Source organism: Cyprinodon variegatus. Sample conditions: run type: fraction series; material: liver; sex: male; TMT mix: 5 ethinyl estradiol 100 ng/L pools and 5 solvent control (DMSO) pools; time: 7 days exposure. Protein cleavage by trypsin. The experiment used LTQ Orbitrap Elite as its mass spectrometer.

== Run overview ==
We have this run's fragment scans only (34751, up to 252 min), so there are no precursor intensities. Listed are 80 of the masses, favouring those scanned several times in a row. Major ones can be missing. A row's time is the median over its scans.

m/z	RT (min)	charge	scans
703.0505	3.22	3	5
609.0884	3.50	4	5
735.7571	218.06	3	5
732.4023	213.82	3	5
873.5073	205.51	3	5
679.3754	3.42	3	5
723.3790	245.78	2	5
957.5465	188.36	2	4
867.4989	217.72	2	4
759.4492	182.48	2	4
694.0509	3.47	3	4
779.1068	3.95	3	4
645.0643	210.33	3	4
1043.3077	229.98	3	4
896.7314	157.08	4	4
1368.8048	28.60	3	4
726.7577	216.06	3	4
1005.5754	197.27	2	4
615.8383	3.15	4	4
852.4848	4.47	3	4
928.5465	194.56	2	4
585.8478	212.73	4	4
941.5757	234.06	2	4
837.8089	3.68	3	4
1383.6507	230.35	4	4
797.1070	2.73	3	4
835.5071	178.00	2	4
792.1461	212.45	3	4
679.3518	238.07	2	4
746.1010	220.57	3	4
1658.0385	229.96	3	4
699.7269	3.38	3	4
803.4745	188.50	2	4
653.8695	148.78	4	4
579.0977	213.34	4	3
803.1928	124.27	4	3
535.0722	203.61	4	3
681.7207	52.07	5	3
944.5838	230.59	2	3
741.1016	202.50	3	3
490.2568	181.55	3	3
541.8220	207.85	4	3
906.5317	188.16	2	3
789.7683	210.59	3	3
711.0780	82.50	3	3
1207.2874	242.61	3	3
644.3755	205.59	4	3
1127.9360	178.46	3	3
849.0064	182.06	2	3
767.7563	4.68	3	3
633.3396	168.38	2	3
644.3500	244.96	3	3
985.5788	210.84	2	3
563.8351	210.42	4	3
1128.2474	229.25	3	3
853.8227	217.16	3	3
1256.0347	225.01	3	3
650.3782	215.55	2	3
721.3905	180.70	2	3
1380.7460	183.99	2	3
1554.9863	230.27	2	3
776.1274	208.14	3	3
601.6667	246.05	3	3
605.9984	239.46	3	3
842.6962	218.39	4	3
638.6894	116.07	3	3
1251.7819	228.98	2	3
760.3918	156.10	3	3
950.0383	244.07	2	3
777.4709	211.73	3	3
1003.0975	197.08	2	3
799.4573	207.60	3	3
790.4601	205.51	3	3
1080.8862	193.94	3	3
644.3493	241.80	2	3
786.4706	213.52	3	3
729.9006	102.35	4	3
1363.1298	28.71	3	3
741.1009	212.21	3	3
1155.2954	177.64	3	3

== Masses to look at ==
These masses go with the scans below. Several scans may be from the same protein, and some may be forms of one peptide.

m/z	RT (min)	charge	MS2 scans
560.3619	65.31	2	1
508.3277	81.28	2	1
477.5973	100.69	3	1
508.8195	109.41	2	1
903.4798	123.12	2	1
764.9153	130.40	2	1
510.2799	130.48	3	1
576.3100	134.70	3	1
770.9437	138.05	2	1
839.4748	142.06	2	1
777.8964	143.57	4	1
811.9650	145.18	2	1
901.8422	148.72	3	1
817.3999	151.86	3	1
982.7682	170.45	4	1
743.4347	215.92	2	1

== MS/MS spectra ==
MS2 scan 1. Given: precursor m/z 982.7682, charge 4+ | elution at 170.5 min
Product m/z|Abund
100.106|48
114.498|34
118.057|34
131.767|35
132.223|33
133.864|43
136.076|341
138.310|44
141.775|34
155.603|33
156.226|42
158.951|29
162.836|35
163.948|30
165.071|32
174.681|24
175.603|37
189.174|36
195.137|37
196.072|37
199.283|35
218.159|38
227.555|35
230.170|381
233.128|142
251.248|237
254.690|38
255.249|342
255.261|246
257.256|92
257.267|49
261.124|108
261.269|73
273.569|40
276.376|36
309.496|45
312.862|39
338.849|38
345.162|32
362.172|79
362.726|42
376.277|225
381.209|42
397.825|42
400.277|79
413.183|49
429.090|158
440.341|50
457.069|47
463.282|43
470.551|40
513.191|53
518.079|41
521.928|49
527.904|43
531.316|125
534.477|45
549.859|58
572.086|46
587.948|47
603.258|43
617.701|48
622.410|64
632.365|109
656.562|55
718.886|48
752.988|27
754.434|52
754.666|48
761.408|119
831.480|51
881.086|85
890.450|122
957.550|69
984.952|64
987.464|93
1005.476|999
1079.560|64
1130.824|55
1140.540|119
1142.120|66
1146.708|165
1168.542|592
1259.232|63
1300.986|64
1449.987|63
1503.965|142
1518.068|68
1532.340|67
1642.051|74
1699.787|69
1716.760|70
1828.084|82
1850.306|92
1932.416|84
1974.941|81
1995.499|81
Sequences that fit: {"(tmt)-GLMTEEDYPYTSVEGIC(cam)SYK(tmt)PTLAAAFVK(tmt)": 0.90}
From: Pro-cathepsin H (A0A3Q2EBH0)
Fragment annotation: imm(Y) at 136.076, tag ion at 230.170, PYT internal at 362.172, y1 at 376.277, b2 at 400.277, b3 at 531.316, y3 at 622.410, b4 at 632.365, b5 at 761.408, b6 at 890.450, y13++ at 957.550, b7-H2O at 987.464, b7 at 1005.476, a8 at 1140.540, y9 at 1146.708, b8 at 1168.542, y10 at 1503.965

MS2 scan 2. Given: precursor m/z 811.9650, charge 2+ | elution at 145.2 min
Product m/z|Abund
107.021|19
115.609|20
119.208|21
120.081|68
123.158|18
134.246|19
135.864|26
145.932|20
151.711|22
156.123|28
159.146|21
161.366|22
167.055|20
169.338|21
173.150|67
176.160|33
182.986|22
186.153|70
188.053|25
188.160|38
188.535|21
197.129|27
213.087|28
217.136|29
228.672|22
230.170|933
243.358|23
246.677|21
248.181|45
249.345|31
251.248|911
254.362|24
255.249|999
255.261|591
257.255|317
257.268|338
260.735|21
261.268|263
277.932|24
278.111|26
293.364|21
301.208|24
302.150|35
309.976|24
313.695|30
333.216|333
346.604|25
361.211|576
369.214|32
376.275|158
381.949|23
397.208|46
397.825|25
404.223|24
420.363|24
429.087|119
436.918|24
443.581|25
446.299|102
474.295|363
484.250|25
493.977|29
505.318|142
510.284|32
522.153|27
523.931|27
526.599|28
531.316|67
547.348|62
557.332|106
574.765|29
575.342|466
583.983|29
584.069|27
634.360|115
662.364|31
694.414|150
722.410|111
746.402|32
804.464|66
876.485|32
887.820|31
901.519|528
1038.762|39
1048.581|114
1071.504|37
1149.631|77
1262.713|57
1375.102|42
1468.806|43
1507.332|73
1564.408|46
Sequences that fit: {"(tmt)-MITFPGLEEK(tmt)": 0.99}
From: Proline dehydrogenase (A0A3Q2GC45)
Fragment annotation: imm(F) at 120.081, tag ion at 230.170, FPG internal at 302.150, a1 at 333.216, b1 at 361.211, y1 at 376.275, PGLE internal at 397.208, a2 at 446.299, b2 at 474.295, y2 at 505.318, a3 at 547.348, b3-H2O at 557.332, b3 at 575.342, y3 at 634.360, a4 at 694.414, b4 at 722.410, y5 at 804.464, b6 at 876.485, y6 at 901.519, y7 at 1048.581, y8 at 1149.631, y9 at 1262.713

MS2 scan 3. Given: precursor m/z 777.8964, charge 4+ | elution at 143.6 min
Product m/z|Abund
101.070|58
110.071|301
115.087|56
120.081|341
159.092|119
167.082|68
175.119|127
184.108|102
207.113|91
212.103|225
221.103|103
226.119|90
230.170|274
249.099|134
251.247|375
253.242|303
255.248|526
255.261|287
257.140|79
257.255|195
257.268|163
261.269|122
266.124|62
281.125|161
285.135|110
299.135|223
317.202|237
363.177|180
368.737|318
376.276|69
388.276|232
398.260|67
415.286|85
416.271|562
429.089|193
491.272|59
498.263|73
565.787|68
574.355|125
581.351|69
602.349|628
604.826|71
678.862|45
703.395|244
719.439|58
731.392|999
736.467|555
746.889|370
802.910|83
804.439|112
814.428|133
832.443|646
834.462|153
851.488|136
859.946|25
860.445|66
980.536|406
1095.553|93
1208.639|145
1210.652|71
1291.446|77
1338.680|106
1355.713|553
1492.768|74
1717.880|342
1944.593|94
Sequences that fit: {"(tmt)-SVWETPNSFNPQHFLDEN(deam)GK(tmt)FR": 0.99}
From: Cytochrome P450 2J2-like (A0A3Q2CA23)
Fragment annotation: imm(Q) at 101.070, imm(H) at 110.071, imm(F) at 120.081, imm(W) at 159.092, y1 at 175.119, PN-CO internal at 184.108, PN internal at 212.103, PQ internal at 226.119, tag ion at 230.170, HF-CO internal at 257.140, QH internal at 266.124, PNS-H2O internal at 281.125, HF internal at 285.135, PNS internal at 299.135, b1 at 317.202, PQH internal at 363.177, y4++ at 368.737, a2 at 388.276, b2-H2O at 398.260, GK(tmt) internal at 415.286, b2 at 416.271, y10+++ at 498.263, a3 at 574.355, b3 at 602.349, y8++ at 604.826, a4 at 703.395, y4-NH3 at 719.439, b4 at 731.392, y4 at 736.467, y10++ at 746.889, b5-H2O at 814.428, b5 at 832.443, y5-NH3 at 834.462, y5 at 851.488, y6 at 980.536, y7 at 1095.553, y8 at 1208.639, y9-NH3 at 1338.680, y9 at 1355.713, y10 at 1492.768, y12 at 1717.880

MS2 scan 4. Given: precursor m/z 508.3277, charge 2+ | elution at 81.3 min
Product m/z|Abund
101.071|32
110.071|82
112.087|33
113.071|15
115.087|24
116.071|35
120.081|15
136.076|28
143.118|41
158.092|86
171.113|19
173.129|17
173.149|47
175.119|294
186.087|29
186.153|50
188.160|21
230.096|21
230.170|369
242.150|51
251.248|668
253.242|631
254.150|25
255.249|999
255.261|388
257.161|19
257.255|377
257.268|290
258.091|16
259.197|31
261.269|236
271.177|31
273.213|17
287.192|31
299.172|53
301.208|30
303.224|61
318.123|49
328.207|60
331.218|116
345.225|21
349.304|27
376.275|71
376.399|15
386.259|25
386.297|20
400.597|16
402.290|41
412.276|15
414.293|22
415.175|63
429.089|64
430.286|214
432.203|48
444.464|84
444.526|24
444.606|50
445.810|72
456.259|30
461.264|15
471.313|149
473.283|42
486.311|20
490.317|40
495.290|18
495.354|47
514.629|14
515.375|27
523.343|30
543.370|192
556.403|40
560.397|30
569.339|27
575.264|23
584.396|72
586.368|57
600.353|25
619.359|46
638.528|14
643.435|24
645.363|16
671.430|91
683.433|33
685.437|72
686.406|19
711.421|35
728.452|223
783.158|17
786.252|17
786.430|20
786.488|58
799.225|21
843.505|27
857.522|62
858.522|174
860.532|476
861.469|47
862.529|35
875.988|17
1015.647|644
Sequences that fit: {"(tmt)-TVLQGIR": 0.99}
From: Proline dehydrogenase (A0A3Q2GC45)
Fragment annotation: imm(Q) at 101.071, imm(R-NH3) at 112.087, y1-NH3 at 158.092, y1 at 175.119, tag ion at 230.170, y2-NH3 at 271.177, a1 at 303.224, b1 at 331.218, y3 at 345.225, a2 at 402.290, b2-H2O at 412.276, b2 at 430.286, y4-NH3 at 456.259, y4 at 473.283, a3 at 515.375, b3 at 543.370, y5-NH3 at 569.339, y5 at 586.368, a4 at 643.435, b4 at 671.430, y6 at 685.437, b5-NH3 at 711.421, b5 at 728.452, parent at 1015.647

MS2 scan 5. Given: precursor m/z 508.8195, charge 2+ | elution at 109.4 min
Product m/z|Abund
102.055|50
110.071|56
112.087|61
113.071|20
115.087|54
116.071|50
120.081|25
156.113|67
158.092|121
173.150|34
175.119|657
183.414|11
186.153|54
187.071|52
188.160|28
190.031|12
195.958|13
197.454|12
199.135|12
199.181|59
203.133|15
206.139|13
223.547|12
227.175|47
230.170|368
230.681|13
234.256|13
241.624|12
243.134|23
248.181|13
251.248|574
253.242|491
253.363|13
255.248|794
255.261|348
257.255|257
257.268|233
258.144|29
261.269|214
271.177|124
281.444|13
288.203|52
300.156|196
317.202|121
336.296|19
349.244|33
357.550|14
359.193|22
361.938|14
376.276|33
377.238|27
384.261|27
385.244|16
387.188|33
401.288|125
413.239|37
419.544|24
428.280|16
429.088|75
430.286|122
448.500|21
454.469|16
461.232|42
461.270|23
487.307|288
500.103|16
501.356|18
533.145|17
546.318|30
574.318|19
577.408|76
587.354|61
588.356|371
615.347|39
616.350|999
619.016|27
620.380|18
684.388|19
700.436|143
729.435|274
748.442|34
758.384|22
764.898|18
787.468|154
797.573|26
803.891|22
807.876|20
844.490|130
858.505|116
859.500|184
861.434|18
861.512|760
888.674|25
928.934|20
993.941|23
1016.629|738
Sequences that fit: {"(tmt)-SLGELLR": 0.98}
From: Proline dehydrogenase (A0A3Q2GC45)
Fragment annotation: imm(E) at 102.055, imm(R-NH3) at 112.087, y1-NH3 at 158.092, y1 at 175.119, tag ion at 230.170, y2-NH3 at 271.177, y2 at 288.203, LGE internal at 300.156, b1 at 317.202, y3-NH3 at 384.261, y3 at 401.288, LGEL internal at 413.239, b2 at 430.286, b3 at 487.307, y5 at 587.354, a4 at 588.356, b4 at 616.350, y6 at 700.436, b5 at 729.435, parent at 1016.629

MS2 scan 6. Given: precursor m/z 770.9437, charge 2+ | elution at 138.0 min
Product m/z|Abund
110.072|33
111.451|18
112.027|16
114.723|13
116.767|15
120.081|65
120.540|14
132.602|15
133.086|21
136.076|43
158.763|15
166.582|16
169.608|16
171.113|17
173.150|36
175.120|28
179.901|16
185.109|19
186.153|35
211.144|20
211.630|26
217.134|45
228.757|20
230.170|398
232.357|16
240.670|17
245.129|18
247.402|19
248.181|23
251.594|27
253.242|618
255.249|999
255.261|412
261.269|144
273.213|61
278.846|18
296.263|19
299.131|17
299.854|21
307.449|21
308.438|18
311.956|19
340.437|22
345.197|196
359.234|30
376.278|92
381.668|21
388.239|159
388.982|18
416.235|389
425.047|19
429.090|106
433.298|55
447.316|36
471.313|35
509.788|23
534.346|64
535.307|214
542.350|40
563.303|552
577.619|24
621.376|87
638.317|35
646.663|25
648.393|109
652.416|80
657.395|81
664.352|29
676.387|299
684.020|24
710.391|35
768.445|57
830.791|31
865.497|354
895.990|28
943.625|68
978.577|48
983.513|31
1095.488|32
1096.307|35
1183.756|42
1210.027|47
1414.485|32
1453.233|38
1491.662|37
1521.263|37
Sequences that fit: {"(tmt)-DAFLPFSTGK(tmt)": 0.99}
From: a variant or close relative of Cytochrome P450 2J2-like (A0A3Q2CA23)
Fragment annotation: imm(F) at 120.081, tag ion at 230.170, b1 at 345.197, y1 at 376.278, a2 at 388.239, b2 at 416.235, y2 at 433.298, y3 at 534.346, a3 at 535.307, b3 at 563.303, y4 at 621.376, a4 at 648.393, b4 at 676.387, y5 at 768.445, y6 at 865.497, y7 at 978.577

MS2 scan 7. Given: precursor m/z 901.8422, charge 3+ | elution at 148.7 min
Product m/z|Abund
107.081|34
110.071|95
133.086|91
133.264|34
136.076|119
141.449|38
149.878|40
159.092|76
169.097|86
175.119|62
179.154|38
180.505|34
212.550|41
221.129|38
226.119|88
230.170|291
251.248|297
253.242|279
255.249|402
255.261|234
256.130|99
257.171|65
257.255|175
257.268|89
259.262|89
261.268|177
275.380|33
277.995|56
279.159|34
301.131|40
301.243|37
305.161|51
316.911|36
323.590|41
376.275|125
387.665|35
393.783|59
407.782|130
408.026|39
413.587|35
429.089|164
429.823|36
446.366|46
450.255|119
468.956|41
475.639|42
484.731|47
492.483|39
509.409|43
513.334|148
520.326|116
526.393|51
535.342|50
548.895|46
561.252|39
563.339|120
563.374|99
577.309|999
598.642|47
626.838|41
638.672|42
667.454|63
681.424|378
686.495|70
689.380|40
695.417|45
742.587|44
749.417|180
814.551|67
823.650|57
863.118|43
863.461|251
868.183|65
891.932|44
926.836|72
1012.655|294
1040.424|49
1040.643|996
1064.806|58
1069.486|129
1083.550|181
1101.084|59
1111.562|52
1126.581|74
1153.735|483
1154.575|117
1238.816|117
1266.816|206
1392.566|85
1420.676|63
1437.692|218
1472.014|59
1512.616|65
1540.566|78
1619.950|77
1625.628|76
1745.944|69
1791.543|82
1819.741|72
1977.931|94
Sequences that fit: {"(tmt)-VK(tmt)QPELLPASLTFEDPSAFR": 0.90}
From: Proline dehydrogenase (A0A3Q2GC45)
Fragment annotation: y1 at 175.119, tag ion at 230.170, PAS internal at 256.130, a1 at 301.243, y2-NH3 at 305.161, b3++ at 407.782, y8++ at 484.731, y5 at 577.309, b2 at 686.495, b3 at 814.551, a5 at 1012.655, b5 at 1040.643, y9 at 1069.486, b6 at 1153.735, a7 at 1238.816, b7 at 1266.816, y13-NH3 at 1420.676, y13 at 1437.692

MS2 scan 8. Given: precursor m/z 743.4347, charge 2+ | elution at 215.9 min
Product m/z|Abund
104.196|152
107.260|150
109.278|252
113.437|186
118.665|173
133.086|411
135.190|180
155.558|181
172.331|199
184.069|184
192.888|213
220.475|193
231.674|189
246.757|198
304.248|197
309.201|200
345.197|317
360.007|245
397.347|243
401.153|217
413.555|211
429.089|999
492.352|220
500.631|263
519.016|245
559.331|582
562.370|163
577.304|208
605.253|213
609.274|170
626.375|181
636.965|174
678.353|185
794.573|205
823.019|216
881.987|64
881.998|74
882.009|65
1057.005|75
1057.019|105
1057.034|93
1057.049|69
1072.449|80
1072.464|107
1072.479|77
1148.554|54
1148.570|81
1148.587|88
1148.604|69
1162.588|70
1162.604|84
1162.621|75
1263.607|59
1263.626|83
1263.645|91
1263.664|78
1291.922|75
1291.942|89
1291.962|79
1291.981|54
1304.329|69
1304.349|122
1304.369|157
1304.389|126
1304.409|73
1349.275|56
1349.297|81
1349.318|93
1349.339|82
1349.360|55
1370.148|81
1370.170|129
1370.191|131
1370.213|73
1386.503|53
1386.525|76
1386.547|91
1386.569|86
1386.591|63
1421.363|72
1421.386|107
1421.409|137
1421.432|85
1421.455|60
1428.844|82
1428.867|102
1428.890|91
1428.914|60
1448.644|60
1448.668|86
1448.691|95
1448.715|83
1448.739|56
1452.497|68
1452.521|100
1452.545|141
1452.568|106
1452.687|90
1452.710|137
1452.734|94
Sequences that fit: unassigned

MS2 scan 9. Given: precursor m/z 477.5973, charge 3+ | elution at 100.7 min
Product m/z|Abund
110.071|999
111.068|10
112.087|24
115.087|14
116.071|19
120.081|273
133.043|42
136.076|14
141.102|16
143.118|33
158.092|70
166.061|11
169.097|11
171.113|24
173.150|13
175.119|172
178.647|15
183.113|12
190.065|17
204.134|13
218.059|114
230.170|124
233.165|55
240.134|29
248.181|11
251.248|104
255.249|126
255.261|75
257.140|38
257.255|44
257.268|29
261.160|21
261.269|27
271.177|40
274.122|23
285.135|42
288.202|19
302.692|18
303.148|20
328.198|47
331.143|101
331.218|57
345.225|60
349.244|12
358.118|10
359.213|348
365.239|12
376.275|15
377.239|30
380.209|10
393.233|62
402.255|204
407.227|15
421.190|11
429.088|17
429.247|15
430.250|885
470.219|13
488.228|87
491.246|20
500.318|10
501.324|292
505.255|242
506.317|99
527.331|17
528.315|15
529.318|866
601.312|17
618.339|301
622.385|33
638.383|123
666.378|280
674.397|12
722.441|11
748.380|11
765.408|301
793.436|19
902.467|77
Sequences that fit: {"(tmt)-EAVHFLC(cam)GLR": 0.99}
From: Proline dehydrogenase (A0A3Q2GC45)
Fragment annotation: imm(H) at 110.071, imm(R-NH3) at 112.087, imm(F) at 120.081, imm(C(cam)) at 133.043, AV-CO internal at 143.118, y1-NH3 at 158.092, AV internal at 171.113, y1 at 175.119, C(cam)G-CO internal at 190.065, C(cam)G internal at 218.059, tag ion at 230.170, FL-CO internal at 233.165, HF-CO internal at 257.140, FL internal at 261.160, y2-NH3 at 271.177, LC(cam) internal at 274.122, HF internal at 285.135, y2 at 288.202, y3-NH3 at 328.198, LC(cam)G internal at 331.143, a1 at 331.218, y3 at 345.225, b1 at 359.213, a2 at 402.255, b5++ at 407.227, FLC(cam) internal at 421.190, b2 at 430.250, y4-NH3 at 488.228, a3 at 501.324, y4 at 505.255, b3 at 529.318, y5-NH3 at 601.312, y5 at 618.339, a4 at 638.383, b4 at 666.378, y6-NH3 at 748.380, y6 at 765.408, y7 at 902.467

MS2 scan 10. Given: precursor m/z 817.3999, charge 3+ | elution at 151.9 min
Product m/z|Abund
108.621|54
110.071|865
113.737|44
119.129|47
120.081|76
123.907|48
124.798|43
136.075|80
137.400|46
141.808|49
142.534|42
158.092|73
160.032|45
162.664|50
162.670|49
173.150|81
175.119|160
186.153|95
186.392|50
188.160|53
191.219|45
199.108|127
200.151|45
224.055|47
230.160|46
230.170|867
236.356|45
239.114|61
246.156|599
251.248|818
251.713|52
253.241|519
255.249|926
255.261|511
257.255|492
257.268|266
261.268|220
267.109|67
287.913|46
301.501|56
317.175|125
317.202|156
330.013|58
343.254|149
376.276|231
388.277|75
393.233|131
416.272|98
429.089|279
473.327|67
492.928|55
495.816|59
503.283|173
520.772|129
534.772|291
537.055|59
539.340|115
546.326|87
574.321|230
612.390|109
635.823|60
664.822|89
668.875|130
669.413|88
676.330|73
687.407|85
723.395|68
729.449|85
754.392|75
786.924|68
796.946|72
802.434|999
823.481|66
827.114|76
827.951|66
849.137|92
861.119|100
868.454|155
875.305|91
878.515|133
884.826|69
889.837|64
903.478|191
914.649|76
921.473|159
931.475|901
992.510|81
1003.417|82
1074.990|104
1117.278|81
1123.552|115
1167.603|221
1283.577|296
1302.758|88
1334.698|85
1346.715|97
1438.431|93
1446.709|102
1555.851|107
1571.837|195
Sequences that fit: {"(tmt)-IC(cam)ALDEHVC(cam)MAFAGLTADAR": 0.99}
From: Proteasome subunit alpha type (A0A3Q2DKQ1)
Fragment annotation: imm(H) at 110.071, imm(F) at 120.081, y1-NH3 at 158.092, y1 at 175.119, tag ion at 230.170, y2 at 246.156, b1 at 343.254, b2 at 503.283, b7++ at 534.772, a3 at 546.326, b3 at 574.321, b4 at 687.407, b5 at 802.434, y9-H2O at 903.478, y9 at 921.473, b6 at 931.475, y10 at 992.510, y11 at 1123.552, b8 at 1167.603, y12 at 1283.577

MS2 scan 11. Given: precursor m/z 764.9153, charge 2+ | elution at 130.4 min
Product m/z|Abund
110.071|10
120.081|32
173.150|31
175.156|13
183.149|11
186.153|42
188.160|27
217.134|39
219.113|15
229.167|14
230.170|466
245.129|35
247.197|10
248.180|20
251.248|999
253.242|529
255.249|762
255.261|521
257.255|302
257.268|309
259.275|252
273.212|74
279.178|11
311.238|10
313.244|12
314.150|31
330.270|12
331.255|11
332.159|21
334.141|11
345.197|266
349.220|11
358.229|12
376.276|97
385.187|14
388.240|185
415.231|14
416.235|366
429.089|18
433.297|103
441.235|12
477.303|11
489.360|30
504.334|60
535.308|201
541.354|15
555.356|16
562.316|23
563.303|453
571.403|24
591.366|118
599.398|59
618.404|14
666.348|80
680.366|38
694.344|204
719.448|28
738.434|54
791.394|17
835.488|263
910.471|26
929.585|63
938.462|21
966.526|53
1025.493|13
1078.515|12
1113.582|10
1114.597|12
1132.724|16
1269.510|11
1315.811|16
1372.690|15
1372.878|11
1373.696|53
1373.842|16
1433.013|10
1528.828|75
Sequences that fit: {"(tmt)-DAFMPFSAGK(tmt)": 0.99}
From: Cytochrome P450 2J2-like (A0A3Q2CA23)
Fragment annotation: imm(F) at 120.081, tag ion at 230.170, PFS-H2O internal at 314.150, PFS internal at 332.159, b1 at 345.197, y1 at 376.276, a2 at 388.240, b2 at 416.235, y2 at 433.297, y3 at 504.334, a3 at 535.308, b3 at 563.303, y4 at 591.366, a4 at 666.348, b4 at 694.344, y5 at 738.434, b5 at 791.394, y6 at 835.488, a6 at 910.471, b6 at 938.462, y7 at 966.526, b7 at 1025.493, b8-H2O at 1078.515, parent at 1528.828

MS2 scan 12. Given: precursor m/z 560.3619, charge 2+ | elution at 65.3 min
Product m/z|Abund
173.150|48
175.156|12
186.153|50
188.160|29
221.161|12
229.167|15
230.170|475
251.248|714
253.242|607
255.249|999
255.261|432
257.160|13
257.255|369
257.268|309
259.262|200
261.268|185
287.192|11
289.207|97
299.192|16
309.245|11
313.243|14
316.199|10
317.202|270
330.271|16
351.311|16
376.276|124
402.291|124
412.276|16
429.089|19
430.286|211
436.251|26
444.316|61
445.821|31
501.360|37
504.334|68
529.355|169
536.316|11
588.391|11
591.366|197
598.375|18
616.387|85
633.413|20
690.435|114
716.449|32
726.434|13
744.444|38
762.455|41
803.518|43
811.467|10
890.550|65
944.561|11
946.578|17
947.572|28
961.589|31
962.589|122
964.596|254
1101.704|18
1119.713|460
Sequences that fit: unidentified

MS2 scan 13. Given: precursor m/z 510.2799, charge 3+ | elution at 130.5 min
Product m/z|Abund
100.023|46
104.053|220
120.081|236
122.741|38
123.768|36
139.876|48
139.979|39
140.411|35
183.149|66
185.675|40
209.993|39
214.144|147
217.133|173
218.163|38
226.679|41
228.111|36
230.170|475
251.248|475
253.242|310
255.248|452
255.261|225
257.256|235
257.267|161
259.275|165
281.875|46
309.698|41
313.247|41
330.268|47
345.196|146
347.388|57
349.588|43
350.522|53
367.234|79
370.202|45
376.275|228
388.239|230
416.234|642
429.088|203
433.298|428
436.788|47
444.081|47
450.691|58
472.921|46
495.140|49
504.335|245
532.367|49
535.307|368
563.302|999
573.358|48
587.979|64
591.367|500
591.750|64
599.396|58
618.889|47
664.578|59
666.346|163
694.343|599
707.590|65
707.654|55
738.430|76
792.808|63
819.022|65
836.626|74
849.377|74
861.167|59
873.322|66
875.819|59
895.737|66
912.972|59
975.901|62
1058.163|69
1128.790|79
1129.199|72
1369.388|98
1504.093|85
Same neutral mass as scan 11, at another charge and at about the same time. Shared peaks include that scan's b2, b3, b4, y1, y2, y3, y4 and y5.
Sequences that fit: {"(tmt)-DAFMPFSAGK(tmt)": 0.99}
From: Cytochrome P450 2J2-like (A0A3Q2CA23)
Fragment annotation: imm(M) at 104.053, imm(F) at 120.081, tag ion at 230.170, b1 at 345.196, y1 at 376.275, a2 at 388.239, b2 at 416.234, y2 at 433.298, y3 at 504.335, a3 at 535.307, b3 at 563.302, y4-H2O at 573.358, y4 at 591.367, a4 at 666.346, b4 at 694.343, y5 at 738.430

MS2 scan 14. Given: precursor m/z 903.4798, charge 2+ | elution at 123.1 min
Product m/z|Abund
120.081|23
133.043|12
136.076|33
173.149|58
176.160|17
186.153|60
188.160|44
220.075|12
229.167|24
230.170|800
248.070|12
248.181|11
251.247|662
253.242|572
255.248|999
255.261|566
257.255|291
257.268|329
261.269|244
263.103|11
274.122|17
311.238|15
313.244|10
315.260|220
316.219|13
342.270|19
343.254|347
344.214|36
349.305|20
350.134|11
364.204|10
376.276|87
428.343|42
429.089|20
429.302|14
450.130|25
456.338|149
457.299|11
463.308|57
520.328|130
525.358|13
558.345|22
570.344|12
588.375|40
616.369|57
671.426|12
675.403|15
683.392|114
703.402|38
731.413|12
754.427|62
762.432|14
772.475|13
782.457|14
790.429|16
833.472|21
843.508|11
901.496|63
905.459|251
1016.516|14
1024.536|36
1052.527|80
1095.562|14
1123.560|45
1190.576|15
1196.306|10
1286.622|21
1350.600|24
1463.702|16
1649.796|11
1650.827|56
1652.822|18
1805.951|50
Sequences that fit: {"(tmt)-LIC(cam)SSDFAYGSK(tmt)": 0.99}
From: peptidylprolyl isomerase (A0A3Q2EDC6)
Fragment annotation: imm(F) at 120.081, imm(C(cam)) at 133.043, imm(Y) at 136.076, tag ion at 230.170, a1 at 315.260, b1 at 343.254, SDF internal at 350.134, y1 at 376.276, a2 at 428.343, C(cam)SSD internal at 450.130, b2 at 456.338, y2 at 463.308, y3 at 520.328, a3 at 588.375, b3 at 616.369, a4 at 675.403, y4 at 683.392, b4 at 703.402, y5 at 754.427, a5 at 762.432, b5 at 790.429, y6 at 901.496, b6 at 905.459, y7 at 1016.516, a7 at 1024.536, b7 at 1052.527, a8 at 1095.562, b8 at 1123.560, y9 at 1190.576, b9 at 1286.622, y11 at 1463.702, parent at 1805.951

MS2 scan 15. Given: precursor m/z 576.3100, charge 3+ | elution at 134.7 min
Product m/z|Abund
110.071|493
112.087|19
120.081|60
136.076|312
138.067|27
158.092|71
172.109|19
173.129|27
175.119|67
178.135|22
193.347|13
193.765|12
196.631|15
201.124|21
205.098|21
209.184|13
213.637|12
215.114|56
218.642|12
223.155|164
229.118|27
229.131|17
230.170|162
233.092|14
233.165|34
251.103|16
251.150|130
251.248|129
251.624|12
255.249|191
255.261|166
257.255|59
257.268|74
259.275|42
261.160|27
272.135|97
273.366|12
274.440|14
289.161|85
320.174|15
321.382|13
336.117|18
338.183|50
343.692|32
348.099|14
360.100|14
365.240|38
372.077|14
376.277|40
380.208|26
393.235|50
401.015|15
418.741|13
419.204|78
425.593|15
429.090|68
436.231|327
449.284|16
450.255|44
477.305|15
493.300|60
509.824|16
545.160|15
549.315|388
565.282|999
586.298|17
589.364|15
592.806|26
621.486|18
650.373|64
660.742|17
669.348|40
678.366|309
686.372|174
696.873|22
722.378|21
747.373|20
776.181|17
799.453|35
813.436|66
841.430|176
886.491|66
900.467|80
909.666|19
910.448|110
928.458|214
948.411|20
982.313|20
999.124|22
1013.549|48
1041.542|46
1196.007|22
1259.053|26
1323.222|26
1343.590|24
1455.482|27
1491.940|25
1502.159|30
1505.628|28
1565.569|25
Sequences that fit: {"(tmt)-YGDIYSLHIFGGR": 0.99}
From: Cytochrome P450 2J2-like (A0A3Q2CA23)
Fragment annotation: imm(H) at 110.071, imm(R-NH3) at 112.087, imm(F) at 120.081, imm(Y) at 136.076, y1-NH3 at 158.092, SL-CO internal at 173.129, y1 at 175.119, SL internal at 201.124, FG internal at 205.098, y2-NH3 at 215.114, LH-CO internal at 223.155, DI internal at 229.118, tag ion at 230.170, YS-H2O internal at 233.092, IF-CO internal at 233.165, YS internal at 251.103, LH internal at 251.150, IF internal at 261.160, y3-NH3 at 272.135, y3 at 289.161, SLH-H2O internal at 320.174, SLH internal at 338.183, y6++ at 343.692, a1 at 365.240, b1 at 393.235, y4-NH3 at 419.204, y4 at 436.231, b2 at 450.255, y5 at 549.315, b3 at 565.282, a4 at 650.373, y6-NH3 at 669.348, b4 at 678.366, y6 at 686.372, y7 at 799.453, a5 at 813.436, b5 at 841.430, y8 at 886.491, a6 at 900.467, b6-H2O at 910.448, b6 at 928.458, a7 at 1013.549, b7 at 1041.542

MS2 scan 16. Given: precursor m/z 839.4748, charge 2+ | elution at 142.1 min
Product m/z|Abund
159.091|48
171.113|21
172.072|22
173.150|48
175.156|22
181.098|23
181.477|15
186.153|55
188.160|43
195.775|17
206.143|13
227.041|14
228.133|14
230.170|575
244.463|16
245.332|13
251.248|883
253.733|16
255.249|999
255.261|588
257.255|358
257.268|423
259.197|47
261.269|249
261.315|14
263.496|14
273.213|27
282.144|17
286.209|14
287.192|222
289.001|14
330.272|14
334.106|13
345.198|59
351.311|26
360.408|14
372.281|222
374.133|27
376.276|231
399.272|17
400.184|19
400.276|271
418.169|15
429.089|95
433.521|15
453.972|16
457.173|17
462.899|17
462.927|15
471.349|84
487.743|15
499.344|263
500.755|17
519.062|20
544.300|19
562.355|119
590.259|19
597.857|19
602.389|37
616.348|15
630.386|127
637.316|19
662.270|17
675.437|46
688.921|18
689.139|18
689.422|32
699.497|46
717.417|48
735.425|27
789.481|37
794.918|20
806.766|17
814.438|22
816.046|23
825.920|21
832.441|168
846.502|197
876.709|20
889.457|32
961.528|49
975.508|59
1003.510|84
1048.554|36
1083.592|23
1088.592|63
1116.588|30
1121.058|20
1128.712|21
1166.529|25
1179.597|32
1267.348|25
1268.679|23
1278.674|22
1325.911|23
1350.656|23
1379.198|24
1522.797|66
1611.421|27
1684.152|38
Sequences that fit: {"(tmt)-GLVMSN(deam)GNLWK(tmt)": 0.99}
From: Cytochrome P450 2J2-like (A0A3Q2CA23)
Fragment annotation: imm(W) at 159.091, tag ion at 230.170, a1 at 259.197, b1 at 287.192, MSN(deam) internal at 334.106, a2 at 372.281, SN(deam)GN internal at 374.133, y1 at 376.276, N(deam)GNL internal at 400.184, b2 at 400.276, a3 at 471.349, b3 at 499.344, y2 at 562.355, a4 at 602.389, b4 at 630.386, y3 at 675.437, a5 at 689.422, b5 at 717.417, y4 at 789.481, b6-H2O at 814.438, b6 at 832.441, y5 at 846.502, b7 at 889.457, y6 at 961.528, a8 at 975.508, b8 at 1003.510, y7 at 1048.554, a9 at 1088.592, b9 at 1116.588, y8 at 1179.597, y9 at 1278.674

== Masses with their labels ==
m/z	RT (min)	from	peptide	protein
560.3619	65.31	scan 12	unlabelled	-
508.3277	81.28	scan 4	(tmt)-TVLQGIR	Proline dehydrogenase (A0A3Q2GC45)
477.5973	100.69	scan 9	(tmt)-EAVHFLC(cam)GLR	Proline dehydrogenase (A0A3Q2GC45)
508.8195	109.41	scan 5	(tmt)-SLGELLR	Proline dehydrogenase (A0A3Q2GC45)
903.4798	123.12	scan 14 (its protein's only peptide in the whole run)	(tmt)-LIC(cam)SSDFAYGSK(tmt)	peptidylprolyl isomerase (A0A3Q2EDC6) (rests on one peptide)
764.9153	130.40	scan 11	(tmt)-DAFMPFSAGK(tmt)	Cytochrome P450 2J2-like (A0A3Q2CA23)
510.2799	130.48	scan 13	(tmt)-DAFMPFSAGK(tmt)	Cytochrome P450 2J2-like (A0A3Q2CA23)
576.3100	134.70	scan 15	(tmt)-YGDIYSLHIFGGR	Cytochrome P450 2J2-like (A0A3Q2CA23)
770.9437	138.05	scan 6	(tmt)-DAFLPFSTGK(tmt)	a variant or close relative of Cytochrome P450 2J2-like (A0A3Q2CA23)
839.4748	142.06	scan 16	(tmt)-GLVMSN(deam)GNLWK(tmt)	Cytochrome P450 2J2-like (A0A3Q2CA23)
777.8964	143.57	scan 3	(tmt)-SVWETPNSFNPQHFLDEN(deam)GK(tmt)FR	Cytochrome P450 2J2-like (A0A3Q2CA23)
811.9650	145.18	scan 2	(tmt)-MITFPGLEEK(tmt)	Proline dehydrogenase (A0A3Q2GC45)
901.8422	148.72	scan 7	(tmt)-VK(tmt)QPELLPASLTFEDPSAFR	Proline dehydrogenase (A0A3Q2GC45)
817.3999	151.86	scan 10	(tmt)-IC(cam)ALDEHVC(cam)MAFAGLTADAR	Proteasome subunit alpha type (A0A3Q2DKQ1)
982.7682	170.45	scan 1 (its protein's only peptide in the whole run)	(tmt)-GLMTEEDYPYTSVEGIC(cam)SYK(tmt)PTLAAAFVK(tmt)	Pro-cathepsin H (A0A3Q2EBH0) (rests on one peptide)
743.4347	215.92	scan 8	unlabelled	-

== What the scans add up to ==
- Scans 2, 4, 5, 7 and 9: 5 peptides of Proline dehydrogenase (A0A3Q2GC45). These scans cover residues 30-49, 52-58, 208-227 and 436-442 of its 464 residues.
- Scans 3, 6, 11, 13, 15 and 16: 5 peptides of Cytochrome P450 2J2-like (A0A3Q2CA23) or of its close relatives.